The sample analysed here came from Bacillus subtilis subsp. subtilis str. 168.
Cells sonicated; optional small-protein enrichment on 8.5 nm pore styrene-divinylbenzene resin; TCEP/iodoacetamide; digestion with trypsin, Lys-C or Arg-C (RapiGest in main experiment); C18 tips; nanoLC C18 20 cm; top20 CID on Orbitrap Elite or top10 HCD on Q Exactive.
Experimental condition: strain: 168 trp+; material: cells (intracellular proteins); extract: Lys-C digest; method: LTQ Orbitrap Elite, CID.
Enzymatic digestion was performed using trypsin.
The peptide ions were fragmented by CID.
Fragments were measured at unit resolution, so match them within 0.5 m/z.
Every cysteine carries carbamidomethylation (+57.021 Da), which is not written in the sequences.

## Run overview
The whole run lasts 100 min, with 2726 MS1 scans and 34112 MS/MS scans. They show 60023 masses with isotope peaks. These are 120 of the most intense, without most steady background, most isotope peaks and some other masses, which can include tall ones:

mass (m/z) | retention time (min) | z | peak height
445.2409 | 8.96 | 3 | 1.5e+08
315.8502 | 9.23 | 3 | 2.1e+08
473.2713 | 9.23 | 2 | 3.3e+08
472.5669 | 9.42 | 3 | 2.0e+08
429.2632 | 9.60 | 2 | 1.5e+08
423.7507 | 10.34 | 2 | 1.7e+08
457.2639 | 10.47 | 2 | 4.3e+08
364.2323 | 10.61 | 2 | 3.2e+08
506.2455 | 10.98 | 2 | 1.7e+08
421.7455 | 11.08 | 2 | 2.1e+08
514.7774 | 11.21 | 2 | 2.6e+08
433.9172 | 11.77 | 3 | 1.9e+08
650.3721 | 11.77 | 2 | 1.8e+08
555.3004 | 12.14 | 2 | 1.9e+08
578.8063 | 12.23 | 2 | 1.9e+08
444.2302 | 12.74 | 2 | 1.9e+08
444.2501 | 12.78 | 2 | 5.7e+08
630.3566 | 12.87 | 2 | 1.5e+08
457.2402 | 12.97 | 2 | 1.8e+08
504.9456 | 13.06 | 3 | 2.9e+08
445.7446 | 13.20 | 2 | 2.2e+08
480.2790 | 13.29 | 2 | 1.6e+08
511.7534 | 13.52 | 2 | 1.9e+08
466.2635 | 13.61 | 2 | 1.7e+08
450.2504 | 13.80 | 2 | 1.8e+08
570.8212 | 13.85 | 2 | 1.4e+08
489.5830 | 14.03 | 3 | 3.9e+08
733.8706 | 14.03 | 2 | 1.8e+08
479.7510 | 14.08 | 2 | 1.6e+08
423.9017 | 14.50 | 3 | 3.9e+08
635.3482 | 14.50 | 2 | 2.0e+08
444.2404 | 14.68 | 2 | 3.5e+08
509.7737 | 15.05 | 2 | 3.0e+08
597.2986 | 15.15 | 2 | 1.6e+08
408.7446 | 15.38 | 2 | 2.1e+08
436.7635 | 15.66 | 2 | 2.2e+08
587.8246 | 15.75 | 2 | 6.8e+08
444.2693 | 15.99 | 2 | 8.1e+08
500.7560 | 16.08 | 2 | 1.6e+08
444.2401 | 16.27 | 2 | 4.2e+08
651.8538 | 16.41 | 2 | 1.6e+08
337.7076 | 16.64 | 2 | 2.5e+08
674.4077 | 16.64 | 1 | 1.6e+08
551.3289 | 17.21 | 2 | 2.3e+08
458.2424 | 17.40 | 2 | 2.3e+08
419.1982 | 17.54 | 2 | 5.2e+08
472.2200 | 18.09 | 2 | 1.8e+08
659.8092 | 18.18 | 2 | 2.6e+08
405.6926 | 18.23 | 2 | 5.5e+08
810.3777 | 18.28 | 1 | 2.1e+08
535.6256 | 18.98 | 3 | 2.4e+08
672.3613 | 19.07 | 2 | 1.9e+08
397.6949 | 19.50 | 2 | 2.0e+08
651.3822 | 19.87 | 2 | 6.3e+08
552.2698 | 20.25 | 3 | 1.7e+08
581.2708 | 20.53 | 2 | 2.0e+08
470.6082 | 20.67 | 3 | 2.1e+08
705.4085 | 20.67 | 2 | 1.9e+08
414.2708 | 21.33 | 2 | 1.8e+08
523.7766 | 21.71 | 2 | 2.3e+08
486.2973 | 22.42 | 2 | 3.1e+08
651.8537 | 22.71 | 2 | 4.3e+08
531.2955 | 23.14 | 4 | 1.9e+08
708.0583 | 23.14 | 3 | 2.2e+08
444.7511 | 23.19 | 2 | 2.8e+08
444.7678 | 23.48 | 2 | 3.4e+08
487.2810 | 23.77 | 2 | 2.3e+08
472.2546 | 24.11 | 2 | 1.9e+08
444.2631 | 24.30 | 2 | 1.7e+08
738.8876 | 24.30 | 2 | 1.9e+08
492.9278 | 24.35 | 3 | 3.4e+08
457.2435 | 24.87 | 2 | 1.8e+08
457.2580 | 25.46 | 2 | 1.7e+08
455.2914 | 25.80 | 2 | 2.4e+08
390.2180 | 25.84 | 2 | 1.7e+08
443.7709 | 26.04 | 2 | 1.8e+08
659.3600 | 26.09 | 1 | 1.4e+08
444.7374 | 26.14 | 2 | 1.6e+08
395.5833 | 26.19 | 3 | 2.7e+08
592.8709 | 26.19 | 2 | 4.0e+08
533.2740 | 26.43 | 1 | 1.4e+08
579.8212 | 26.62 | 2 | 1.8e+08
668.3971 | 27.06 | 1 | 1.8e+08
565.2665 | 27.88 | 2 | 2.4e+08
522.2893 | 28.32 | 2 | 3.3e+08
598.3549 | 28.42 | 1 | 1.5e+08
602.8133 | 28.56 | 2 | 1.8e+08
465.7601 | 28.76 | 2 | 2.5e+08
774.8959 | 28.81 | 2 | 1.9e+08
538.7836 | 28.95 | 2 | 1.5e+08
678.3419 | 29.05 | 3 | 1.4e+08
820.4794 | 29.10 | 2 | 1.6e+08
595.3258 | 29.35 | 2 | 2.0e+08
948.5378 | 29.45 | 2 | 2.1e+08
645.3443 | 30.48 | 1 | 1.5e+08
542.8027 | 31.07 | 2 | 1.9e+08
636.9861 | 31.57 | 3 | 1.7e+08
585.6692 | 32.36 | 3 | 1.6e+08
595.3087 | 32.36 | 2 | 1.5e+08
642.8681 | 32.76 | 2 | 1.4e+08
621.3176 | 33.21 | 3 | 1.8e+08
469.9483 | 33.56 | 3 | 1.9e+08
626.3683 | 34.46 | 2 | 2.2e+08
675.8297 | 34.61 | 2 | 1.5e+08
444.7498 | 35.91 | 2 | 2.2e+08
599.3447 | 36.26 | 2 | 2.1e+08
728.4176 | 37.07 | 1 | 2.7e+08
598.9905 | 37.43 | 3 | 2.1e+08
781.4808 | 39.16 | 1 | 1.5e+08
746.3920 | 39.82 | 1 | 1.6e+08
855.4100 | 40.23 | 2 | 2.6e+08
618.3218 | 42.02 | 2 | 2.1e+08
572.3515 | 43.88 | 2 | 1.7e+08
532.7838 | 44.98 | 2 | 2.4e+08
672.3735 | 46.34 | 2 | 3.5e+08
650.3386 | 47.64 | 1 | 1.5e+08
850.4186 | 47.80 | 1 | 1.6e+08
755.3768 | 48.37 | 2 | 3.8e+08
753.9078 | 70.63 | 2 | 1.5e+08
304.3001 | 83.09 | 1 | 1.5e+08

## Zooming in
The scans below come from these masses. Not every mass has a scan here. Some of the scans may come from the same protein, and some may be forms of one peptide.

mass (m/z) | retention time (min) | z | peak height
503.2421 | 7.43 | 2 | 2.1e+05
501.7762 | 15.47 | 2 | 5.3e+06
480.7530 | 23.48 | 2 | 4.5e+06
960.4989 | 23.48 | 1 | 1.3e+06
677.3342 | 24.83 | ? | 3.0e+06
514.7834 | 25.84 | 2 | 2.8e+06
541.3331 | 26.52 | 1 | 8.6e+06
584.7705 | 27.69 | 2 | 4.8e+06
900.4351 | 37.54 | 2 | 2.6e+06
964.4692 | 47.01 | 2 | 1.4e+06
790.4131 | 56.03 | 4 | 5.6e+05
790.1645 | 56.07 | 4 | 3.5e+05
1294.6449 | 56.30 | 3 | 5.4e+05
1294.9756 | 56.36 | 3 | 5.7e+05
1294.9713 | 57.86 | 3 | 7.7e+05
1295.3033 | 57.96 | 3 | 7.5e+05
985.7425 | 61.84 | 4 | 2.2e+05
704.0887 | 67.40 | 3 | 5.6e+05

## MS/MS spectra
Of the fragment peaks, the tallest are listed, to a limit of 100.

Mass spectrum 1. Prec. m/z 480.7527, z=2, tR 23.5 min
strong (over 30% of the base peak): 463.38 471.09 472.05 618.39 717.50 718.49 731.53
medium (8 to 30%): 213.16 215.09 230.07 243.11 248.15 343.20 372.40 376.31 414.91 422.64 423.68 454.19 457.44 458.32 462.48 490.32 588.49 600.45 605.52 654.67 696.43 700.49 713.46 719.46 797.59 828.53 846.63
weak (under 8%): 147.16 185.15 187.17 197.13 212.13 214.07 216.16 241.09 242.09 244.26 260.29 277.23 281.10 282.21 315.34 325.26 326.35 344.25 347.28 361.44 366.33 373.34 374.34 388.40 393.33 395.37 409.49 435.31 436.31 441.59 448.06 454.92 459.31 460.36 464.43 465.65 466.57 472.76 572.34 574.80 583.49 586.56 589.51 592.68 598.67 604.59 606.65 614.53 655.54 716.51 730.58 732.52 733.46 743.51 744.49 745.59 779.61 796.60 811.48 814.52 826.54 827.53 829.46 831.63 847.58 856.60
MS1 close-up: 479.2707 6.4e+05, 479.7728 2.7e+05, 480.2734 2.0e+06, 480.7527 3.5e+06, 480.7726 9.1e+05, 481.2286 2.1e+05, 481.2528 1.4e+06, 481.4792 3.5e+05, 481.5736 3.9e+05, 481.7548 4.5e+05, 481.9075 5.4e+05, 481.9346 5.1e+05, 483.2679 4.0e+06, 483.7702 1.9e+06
Matched peaks:
147.16,y1
248.15,y2
490.32,y4
618.39,y5
731.53,y6
230.07,b2
343.20,b3
814.52,b7
212.13,b2-H2O
213.16,b2-NH3
325.26,b3-H2O
454.19,b4-NH3
696.43,b6-NH3
600.45,y5-H2O or b5
713.46,b6 or y6-H2O
472.05,p-H2O²⁺
732.52,y6 13C
Match: DNLQELTK (firm, 99%)
From: Swarming motility protein SwrC (swrC, O31501)

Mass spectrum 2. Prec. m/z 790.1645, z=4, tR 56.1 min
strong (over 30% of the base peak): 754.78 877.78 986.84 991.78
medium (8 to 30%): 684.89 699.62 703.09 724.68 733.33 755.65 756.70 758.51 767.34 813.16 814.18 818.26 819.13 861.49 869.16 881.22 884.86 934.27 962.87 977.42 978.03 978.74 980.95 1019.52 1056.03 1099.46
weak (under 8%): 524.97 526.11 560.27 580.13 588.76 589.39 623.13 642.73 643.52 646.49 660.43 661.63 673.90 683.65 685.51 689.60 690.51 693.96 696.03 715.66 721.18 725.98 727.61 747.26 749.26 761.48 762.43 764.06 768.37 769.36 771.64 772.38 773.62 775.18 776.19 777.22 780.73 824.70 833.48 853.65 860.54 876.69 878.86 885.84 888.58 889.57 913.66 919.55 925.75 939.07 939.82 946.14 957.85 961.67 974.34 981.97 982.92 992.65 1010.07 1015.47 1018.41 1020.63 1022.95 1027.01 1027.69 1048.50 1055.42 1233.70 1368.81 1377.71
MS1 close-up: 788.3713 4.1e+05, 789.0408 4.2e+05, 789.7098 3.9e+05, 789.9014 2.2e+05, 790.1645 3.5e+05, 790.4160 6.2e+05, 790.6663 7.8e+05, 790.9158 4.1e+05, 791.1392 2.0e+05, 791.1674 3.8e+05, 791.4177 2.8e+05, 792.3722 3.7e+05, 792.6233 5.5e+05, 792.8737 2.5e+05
Matched peaks:
699.62,y13²⁺
813.16,y15²⁺
877.78,y16²⁺
934.27,y17²⁺
991.78,y18²⁺
1056.03,y20²⁺
1099.46,y21²⁺
733.33,y21³⁺
962.87,y27³⁺
986.84,y28³⁺
660.43,b6
1048.50,b10
703.09,b14²⁺
767.34,b15²⁺
881.22,b17²⁺
758.51,b15-H2O²⁺
Match: SIAMRTPGFSGADLENLLNEAALVAARQNK (firm, 99%)
From: ATP-dependent zinc metalloprotease FtsH (ftsH, P37476)

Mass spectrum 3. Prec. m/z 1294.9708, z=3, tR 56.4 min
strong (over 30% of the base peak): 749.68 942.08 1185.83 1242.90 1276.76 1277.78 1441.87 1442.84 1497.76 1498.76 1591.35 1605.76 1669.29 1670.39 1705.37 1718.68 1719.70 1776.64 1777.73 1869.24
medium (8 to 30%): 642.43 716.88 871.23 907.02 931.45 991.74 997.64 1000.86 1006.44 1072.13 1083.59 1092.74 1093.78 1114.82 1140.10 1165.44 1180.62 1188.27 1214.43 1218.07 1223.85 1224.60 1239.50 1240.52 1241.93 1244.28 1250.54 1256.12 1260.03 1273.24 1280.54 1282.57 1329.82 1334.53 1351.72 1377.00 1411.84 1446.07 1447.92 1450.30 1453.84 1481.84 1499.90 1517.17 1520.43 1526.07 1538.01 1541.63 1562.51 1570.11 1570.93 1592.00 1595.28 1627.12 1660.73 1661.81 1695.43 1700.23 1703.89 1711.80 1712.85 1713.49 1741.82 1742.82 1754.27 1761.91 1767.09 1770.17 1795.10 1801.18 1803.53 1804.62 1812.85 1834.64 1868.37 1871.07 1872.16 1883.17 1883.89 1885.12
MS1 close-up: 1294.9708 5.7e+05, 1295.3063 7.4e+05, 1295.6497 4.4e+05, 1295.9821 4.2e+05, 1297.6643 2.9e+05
Matched peaks:
1497.76,y12
749.68,y12²⁺
942.08,y16²⁺
1006.44,y17²⁺
1092.74,y19²⁺
1277.78,y22²⁺
1441.87,y25²⁺
1627.12,y28²⁺
1711.80,y30²⁺
1114.82,b10
1329.82,b12
1801.18,b16
1872.16,b17
1072.13,b20²⁺
1669.29,b29²⁺
1718.68,b30²⁺
1804.62,b32²⁺
1869.24,b33²⁺
Match: SQ[Deamidated]LMGIITRLQSLQETAEAANEPMQRYFEVNGEK (tentative, 40%); or SQLMGIITRLQSLQETAEAANEPMQ[Deamidated]RYFEVNGEK (speculative, 25%); or SQLMGIITRLQSLQETAEAANEPMQRYFEVN[Deamidated]GEK (speculative, 15%)
Same sequence; the site is what is uncertain.
From: Uncharacterized protein YkuJ (ykuJ, O34588), if the peptide is right

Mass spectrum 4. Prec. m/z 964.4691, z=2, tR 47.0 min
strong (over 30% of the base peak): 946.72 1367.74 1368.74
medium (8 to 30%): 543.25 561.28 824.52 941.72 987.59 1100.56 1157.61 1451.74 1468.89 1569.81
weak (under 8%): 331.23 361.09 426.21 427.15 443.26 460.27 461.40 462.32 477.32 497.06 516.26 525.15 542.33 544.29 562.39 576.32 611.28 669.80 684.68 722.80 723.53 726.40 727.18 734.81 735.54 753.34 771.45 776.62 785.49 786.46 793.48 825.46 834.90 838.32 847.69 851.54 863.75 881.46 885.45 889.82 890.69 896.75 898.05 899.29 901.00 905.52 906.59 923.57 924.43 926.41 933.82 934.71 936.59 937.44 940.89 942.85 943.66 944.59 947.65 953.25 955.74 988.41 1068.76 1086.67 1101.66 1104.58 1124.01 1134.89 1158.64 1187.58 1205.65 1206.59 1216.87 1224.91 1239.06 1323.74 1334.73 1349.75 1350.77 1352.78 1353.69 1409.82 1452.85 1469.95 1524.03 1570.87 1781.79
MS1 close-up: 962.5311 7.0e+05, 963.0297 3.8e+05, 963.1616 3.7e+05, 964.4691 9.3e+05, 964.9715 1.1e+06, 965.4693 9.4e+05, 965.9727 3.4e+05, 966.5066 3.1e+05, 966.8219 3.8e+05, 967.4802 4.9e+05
Matched peaks:
576.32,y5
723.53,y6
824.52,y7
987.59,y8
1100.56,y9
1157.61,y10
1367.74,y12
1468.89,y13
1569.81,y14
785.49,y14²⁺
460.27,b5
561.28,b6
771.45,b8
941.72,b10
1104.58,b11
1205.65,b12
1352.78,b13
1781.79,b17
1349.75,y12-H2O
1451.74,y13-NH3
543.25,b6-H2O
753.34,b8-H2O
923.57,b10-H2O
1086.67,b11-H2O
1187.58,b12-H2O
1334.73,b13-H2O
544.29,b6-H2O 13C
562.39,b6 13C
825.46,y7 13C
924.43,b10-H2O 13C
942.85,b10 13C
988.41,y8 13C
1101.66,y9 13C
1158.64,y10 13C
1206.59,b12 13C
1353.69,b13 13C
1368.74,y12 13C
1452.85,y13-NH3 13C
1469.95,y13 13C
1570.87,y14 13C
Match: GSDVTTPLGLYTFGNEEK (firm, 99%)
From: Swarming motility protein SwrC (swrC, O31501)

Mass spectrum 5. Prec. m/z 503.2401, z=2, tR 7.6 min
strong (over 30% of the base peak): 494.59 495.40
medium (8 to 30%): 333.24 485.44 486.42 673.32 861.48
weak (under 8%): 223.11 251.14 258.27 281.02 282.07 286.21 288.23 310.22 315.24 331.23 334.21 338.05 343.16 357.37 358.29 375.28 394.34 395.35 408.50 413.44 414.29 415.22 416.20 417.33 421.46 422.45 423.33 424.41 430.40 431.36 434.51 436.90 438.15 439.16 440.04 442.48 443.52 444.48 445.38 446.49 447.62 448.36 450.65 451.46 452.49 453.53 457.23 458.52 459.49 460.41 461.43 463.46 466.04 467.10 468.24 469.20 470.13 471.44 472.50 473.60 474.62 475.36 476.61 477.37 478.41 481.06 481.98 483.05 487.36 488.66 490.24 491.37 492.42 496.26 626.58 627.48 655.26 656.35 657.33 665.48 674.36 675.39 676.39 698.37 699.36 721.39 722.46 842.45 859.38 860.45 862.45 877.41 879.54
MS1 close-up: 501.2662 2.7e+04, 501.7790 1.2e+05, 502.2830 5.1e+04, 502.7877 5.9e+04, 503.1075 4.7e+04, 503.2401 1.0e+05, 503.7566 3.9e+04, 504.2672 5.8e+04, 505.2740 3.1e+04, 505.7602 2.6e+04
Matched peaks:
333.24,y2
673.32,b6
656.35,b6-NH3
494.59,p-H2O²⁺
674.36,b6 13C
Match: QSDRGEWK (firm, 98%)
From: Swarming motility protein SwrC (swrC, O31501)

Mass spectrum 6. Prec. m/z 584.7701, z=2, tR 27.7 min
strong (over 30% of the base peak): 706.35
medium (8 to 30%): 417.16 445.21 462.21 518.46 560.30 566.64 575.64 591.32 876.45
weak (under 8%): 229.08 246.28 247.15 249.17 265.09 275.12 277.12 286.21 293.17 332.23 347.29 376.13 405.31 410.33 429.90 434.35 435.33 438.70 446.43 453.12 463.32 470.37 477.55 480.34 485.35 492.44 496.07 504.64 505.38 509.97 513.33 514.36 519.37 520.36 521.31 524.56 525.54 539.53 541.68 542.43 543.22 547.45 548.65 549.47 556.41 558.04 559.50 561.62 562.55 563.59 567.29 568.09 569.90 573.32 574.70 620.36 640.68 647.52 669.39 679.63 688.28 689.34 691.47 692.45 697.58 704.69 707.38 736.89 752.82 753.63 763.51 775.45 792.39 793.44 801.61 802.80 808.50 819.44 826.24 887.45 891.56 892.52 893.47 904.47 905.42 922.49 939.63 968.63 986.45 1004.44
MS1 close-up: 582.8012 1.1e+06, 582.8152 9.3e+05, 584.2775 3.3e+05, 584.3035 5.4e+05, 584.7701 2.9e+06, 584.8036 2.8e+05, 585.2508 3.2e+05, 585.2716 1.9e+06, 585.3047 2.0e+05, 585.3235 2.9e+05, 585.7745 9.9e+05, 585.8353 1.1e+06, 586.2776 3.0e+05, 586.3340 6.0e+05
Matched peaks:
347.29,y3
462.21,y4
591.32,y5
706.35,y6
819.44,y7
876.45,y8
438.70,y8²⁺
293.17,b2
573.32,y5-H2O
688.28,y6-H2O
275.12,b2-H2O
560.30,b5-H2O
1004.44,b9-H2O
265.09,a2
445.21,b4-H2O or y4-NH3
575.64,p-H2O²⁺
Match: EYGLDEDTVK (firm, 99%)
From: Swarming motility protein SwrC (swrC, O31501)

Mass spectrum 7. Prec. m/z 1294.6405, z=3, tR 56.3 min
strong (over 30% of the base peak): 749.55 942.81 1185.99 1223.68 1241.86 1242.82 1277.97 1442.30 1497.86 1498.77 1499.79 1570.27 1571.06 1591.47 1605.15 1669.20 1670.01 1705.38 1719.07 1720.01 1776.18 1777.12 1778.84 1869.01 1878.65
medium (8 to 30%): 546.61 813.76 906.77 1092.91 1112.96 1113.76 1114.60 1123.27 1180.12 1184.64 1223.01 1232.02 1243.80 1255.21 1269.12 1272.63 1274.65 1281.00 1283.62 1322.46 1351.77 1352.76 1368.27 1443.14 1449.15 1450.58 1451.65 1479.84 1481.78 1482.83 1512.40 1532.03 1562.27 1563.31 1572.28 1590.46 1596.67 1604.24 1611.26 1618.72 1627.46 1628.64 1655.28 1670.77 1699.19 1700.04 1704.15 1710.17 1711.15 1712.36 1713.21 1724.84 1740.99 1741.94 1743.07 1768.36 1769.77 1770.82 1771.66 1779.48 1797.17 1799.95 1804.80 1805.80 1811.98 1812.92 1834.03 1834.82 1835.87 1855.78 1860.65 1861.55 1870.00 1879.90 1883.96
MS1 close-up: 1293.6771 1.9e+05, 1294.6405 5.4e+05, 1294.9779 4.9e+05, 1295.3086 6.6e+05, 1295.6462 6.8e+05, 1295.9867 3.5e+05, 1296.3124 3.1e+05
Matched peaks:
546.61,y5
1497.86,y12
749.55,y12²⁺
1740.99,y14
1811.98,y15
906.77,y15²⁺
1092.91,y19²⁺
1277.97,y22²⁺
1834.03,y32²⁺
1699.19,b15
1669.20,b29²⁺
1479.84,y12-H2O
1241.86,b11 or b23²⁺
1570.27,b14 or y27²⁺
1498.77,y12 13C
1700.04,b15 13C
1741.94,y14 13C
Match: SQLMGIITRLQSLQETAEAANEPMQRYFEVNGEK (firm, 99%)
From: Uncharacterized protein YkuJ (ykuJ, O34588)

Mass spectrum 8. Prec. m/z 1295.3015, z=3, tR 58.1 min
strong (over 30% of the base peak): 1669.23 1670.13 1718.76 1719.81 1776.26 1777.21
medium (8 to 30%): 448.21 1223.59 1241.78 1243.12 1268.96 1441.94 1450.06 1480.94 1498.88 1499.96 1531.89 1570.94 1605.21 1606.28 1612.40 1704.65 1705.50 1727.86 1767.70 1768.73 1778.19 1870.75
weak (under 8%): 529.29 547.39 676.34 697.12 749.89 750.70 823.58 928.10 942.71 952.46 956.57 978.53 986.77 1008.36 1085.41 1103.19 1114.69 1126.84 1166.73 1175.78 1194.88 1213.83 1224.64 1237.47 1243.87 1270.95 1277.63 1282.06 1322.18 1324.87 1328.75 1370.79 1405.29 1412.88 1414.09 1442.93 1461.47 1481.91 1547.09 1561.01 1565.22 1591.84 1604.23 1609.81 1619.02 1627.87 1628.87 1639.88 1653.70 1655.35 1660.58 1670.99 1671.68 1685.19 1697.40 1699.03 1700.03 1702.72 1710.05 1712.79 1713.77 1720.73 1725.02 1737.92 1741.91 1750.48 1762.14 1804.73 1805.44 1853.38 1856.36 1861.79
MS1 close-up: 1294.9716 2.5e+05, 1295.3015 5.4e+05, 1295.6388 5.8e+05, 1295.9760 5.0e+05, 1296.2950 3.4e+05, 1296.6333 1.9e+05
Matched peaks:
448.21,y4
547.39,y5
676.34,y6
823.58,y7
1498.88,y12
1741.91,y14
1322.18,y23²⁺
1241.78,b11
1328.75,b12
1441.94,b13
1570.94,b14
1450.06,b26²⁺
1605.21,b28²⁺
1669.23,b29²⁺
1718.76,b30²⁺
1776.26,b31²⁺
529.29,y5-H2O
1609.81,y13-H2O
1767.70,b31-H2O²⁺
1223.59,b11-H2O or y32³⁺
1499.96,y12 13C
Match: SQLMGIITRLQSLQ[Deamidated]ETAEAANEPMQRYFEVN[Deamidated]GEK (tentative, 50%); or SQLMGIITRLQSLQETAEAAN[Deamidated]EPMQRYFEVN[Deamidated]GEK (speculative, 25%)
Same sequence; the site is what is uncertain.
From: Uncharacterized protein YkuJ (ykuJ, O34588), if the peptide is right

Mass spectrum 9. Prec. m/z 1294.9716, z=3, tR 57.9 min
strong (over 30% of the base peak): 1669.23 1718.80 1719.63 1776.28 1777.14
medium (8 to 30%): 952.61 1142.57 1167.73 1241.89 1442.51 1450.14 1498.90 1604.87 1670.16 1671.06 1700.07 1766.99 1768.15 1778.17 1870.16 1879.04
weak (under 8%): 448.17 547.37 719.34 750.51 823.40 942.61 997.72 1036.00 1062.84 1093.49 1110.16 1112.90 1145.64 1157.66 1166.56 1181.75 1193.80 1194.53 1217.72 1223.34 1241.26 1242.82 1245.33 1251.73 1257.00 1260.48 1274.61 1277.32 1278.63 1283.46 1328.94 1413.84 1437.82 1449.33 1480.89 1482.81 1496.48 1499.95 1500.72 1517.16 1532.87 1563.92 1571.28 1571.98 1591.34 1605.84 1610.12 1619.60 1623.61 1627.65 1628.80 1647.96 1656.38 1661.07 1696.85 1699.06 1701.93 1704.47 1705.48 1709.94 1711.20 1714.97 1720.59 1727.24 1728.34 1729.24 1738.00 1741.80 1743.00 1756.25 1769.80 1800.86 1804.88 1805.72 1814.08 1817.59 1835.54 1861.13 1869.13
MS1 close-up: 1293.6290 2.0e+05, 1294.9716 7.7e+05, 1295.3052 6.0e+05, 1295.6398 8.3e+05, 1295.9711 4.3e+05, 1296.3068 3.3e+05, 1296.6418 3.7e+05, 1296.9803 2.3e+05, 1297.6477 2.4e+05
Matched peaks:
448.17,y4
547.37,y5
823.40,y7
1142.57,y9
1498.90,y12
1741.80,y14
1157.66,y20²⁺
1442.51,y25²⁺
1328.94,b12
1699.06,b15
1449.33,b26²⁺
1669.23,b29²⁺
1718.80,b30²⁺
1776.28,b31²⁺
1869.13,b33²⁺
1766.99,b31-H2O²⁺
1241.89,b23²⁺ or b11
1499.95,y12 13C
Match: SQLMGIITRLQSLQETAEAANEPMQRYFEVN[Deamidated]GEK (good, 85%)
From: Uncharacterized protein YkuJ (ykuJ, O34588)

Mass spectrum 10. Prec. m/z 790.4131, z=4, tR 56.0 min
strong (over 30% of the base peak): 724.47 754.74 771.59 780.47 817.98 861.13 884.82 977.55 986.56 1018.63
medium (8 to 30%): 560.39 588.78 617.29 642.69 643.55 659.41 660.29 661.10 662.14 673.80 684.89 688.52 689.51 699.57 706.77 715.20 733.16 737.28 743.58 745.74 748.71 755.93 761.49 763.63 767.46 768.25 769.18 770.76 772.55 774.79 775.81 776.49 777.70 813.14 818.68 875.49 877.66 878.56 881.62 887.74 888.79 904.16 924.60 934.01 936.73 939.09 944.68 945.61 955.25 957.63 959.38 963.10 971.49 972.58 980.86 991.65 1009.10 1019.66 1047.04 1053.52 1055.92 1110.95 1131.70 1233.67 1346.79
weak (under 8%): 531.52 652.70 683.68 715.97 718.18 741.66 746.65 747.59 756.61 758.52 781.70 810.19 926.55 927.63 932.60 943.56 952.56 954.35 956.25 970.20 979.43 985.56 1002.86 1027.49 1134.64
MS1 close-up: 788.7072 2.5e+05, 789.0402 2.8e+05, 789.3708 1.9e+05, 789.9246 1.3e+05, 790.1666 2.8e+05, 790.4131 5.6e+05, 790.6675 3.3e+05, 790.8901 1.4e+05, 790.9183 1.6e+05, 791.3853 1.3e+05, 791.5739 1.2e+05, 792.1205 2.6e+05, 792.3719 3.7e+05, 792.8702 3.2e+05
Matched peaks:
813.14,y15²⁺
877.66,y16²⁺
934.01,y17²⁺
991.65,y18²⁺
986.56,y28³⁺
588.78,b12²⁺
767.46,b15²⁺
952.56,y9-H2O
943.56,b9-H2O
758.52,b15-H2O²⁺
985.56,b19-H2O²⁺
Match: SIAMRTPGFSGADLENLLNEAALVAARQNK via the M+1 peak (fair, 65%); or SIAMR[Deamidated]TPGFSGADLENLLNEAALVAARQNK (speculative, 5%)
From: ATP-dependent zinc metalloprotease FtsH (ftsH, P37476), if the peptide is right

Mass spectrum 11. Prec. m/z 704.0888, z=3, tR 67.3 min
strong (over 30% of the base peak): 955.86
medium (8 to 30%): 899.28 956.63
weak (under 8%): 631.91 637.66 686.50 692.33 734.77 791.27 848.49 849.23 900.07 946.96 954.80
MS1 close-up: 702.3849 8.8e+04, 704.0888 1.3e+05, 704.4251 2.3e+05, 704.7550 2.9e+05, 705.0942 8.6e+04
Matched peaks:
899.28,y16²⁺
955.86,y17²⁺
637.66,y17³⁺
Match: TVITDITELIGNTPLLRLK (good, 90%)
From: O-acetylserine dependent cystathionine beta-synthase (mccA, O05393)

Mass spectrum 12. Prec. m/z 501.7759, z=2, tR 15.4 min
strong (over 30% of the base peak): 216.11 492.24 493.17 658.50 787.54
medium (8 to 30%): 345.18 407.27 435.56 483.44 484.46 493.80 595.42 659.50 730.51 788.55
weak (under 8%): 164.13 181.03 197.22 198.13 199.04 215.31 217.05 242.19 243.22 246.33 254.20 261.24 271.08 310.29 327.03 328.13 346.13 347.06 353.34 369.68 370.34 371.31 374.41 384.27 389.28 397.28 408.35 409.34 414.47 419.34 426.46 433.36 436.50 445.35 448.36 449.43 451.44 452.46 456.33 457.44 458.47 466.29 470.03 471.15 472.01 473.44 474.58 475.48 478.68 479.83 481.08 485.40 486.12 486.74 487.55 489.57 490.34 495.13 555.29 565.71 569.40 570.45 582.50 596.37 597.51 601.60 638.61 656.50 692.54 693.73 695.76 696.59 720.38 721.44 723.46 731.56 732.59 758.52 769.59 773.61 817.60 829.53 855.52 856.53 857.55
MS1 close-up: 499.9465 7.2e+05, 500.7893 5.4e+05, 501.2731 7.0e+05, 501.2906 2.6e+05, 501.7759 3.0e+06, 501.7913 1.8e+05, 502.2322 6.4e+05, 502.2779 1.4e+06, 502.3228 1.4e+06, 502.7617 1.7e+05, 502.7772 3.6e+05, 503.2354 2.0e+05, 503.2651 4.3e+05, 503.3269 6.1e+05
Matched peaks:
448.36,y4
658.50,y6
787.54,y7
216.11,b2
345.18,b3
555.29,b5
656.50,b6
199.04,b2-NH3
328.13,b3-NH3
493.17,p-H2O²⁺
659.50,y6 13C
788.55,y7 13C
Match: SQEPLTTVK (firm, 99%)
From: Swarming motility protein SwrC (swrC, O31501)

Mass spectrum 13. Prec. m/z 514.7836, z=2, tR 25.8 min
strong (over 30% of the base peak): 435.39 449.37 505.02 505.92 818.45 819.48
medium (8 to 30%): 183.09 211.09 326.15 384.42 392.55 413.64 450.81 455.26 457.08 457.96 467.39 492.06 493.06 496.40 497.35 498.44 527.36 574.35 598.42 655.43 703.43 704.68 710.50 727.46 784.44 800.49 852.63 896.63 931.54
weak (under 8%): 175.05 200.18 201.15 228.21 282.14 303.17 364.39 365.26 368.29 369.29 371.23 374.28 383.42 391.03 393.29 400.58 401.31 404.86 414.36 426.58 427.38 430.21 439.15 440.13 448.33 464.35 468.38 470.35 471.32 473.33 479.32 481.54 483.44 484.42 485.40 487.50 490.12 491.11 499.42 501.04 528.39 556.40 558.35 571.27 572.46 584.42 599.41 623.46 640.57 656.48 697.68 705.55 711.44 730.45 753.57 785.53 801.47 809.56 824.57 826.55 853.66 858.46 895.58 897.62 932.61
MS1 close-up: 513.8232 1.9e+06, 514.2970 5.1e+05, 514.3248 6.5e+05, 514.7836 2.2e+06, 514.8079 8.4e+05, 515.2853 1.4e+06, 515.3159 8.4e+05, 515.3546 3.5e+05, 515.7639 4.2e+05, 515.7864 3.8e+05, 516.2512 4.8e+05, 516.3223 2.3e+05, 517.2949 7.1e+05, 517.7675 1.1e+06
Matched peaks:
374.28,y3
473.33,y4
574.35,y5
703.43,y6
818.45,y7
931.54,y8
211.09,b2
326.15,b3
455.26,b4
655.43,b6
183.09,a2
656.48,b6 13C
819.48,y7 13C
932.61,y8 13C
Match: PLDETVNLK (firm, 99%)
From: ATP-dependent zinc metalloprotease FtsH (ftsH, P37476)

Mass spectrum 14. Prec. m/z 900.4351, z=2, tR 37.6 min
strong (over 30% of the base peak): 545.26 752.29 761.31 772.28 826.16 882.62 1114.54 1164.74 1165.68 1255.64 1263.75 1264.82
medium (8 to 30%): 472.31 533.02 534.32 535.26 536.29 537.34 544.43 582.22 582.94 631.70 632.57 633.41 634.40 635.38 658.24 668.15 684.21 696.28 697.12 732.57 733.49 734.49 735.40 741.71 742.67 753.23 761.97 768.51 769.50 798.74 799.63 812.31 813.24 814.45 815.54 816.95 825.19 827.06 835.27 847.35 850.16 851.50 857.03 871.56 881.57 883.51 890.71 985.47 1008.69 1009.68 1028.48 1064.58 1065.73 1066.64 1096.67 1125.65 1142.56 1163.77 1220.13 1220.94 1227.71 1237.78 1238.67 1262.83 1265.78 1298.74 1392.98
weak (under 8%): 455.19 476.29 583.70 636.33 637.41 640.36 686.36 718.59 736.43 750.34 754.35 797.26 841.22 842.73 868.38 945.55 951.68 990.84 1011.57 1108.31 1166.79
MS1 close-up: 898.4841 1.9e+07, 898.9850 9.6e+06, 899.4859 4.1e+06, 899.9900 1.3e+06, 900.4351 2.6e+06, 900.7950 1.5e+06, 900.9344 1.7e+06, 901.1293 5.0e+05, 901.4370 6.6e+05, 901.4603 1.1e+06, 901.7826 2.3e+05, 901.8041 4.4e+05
Matched peaks:
545.26,y5
772.28,y7
871.56,y8
985.47,y9
1114.54,y10
1227.71,y11
1298.74,y12
686.36,b7
1028.48,b10
1142.56,b11
1255.64,b12
640.36,y6-H2O
797.26,b8-H2O
1011.57,b10-NH3
658.24,y6 or a7
Match: TEAAEALENVNLPDDAK (firm, 99%)
From: Swarming motility protein SwrC (swrC, O31501)

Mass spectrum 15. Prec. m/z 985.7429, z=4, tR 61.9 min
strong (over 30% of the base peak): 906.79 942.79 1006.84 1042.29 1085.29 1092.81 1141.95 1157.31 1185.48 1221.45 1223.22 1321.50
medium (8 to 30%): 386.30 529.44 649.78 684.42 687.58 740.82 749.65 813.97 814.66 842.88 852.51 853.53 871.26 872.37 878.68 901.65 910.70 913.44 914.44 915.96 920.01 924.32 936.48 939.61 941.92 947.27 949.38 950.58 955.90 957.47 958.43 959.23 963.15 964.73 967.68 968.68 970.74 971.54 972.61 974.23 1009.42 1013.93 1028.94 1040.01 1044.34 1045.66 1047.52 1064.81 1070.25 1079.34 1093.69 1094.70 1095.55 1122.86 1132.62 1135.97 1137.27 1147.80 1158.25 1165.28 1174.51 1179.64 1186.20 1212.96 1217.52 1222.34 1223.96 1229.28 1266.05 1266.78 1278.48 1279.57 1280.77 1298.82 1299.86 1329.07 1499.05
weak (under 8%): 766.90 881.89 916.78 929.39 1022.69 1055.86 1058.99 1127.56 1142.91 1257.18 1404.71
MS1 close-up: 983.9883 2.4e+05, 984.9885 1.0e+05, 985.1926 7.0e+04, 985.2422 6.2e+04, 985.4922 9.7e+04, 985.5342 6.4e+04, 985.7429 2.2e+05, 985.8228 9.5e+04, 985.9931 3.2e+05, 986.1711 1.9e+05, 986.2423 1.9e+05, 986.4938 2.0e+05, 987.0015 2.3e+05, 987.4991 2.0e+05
Matched peaks:
906.79,y15²⁺
1006.84,y17²⁺
1042.29,y18²⁺
1092.81,y19²⁺
1157.31,y20²⁺
1221.45,y21²⁺
1321.50,y23²⁺
1085.29,y28³⁺
1141.95,y30³⁺
929.39,b16²⁺
814.66,b14²⁺ or y21³⁺
Match: [Acetyl]-SQLM[Oxidation]GIITRLQSLQETAEAANEPMQRYFEVNGEK (good, 90%)
From: Uncharacterized protein YkuJ (ykuJ, O34588)

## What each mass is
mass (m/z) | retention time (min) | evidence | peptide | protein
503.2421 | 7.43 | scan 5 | QSDRGEWK | swrC
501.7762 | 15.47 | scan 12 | SQEPLTTVK | swrC
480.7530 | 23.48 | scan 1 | DNLQELTK | swrC
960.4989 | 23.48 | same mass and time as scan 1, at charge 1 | DNLQELTK | swrC
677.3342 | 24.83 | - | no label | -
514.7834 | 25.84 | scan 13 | PLDETVNLK | ftsH
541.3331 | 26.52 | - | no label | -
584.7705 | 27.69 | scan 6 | EYGLDEDTVK | swrC
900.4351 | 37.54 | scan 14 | TEAAEALENVNLPDDAK | swrC
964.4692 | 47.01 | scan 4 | GSDVTTPLGLYTFGNEEK | swrC
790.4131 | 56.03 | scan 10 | SIAMRTPGFSGADLENLLNEAALVAARQNK via the M+1 peak (uncertain) | ftsH, if the peptide is right
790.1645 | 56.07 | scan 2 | SIAMRTPGFSGADLENLLNEAALVAARQNK | ftsH
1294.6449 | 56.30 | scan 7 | SQLMGIITRLQSLQETAEAANEPMQRYFEVNGEK | ykuJ
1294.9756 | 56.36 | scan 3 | SQ[Deamidated]LMGIITRLQSLQETAEAANEPMQRYFEVNGEK (only a guess) | ykuJ, if the peptide is right
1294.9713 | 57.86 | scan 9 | SQLMGIITRLQSLQETAEAANEPMQRYFEVN[Deamidated]GEK | ykuJ
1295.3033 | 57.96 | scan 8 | SQLMGIITRLQSLQ[Deamidated]ETAEAANEPMQRYFEVN[Deamidated]GEK (uncertain) | ykuJ, if the peptide is right
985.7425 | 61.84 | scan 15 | [Acetyl]-SQLM[Oxidation]GIITRLQSLQETAEAANEPMQRYFEVNGEK | ykuJ
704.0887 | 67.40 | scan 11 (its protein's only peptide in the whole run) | TVITDITELIGNTPLLRLK | mccA (rests on one peptide)

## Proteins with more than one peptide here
- Scans 1, 4, 5, 6, 12 and 14: 6 peptides of Swarming motility protein SwrC (swrC, O31501). These scans cover residues 107-123, 147-154, 194-203, 208-225, 673-680 and 764-772 of its 1052 residues.
- Scans 2 and 13: 2 peptides of ATP-dependent zinc metalloprotease FtsH (ftsH, P37476). These scans cover residues 348-386 of its 637 residues. Scan 10 may belong here too.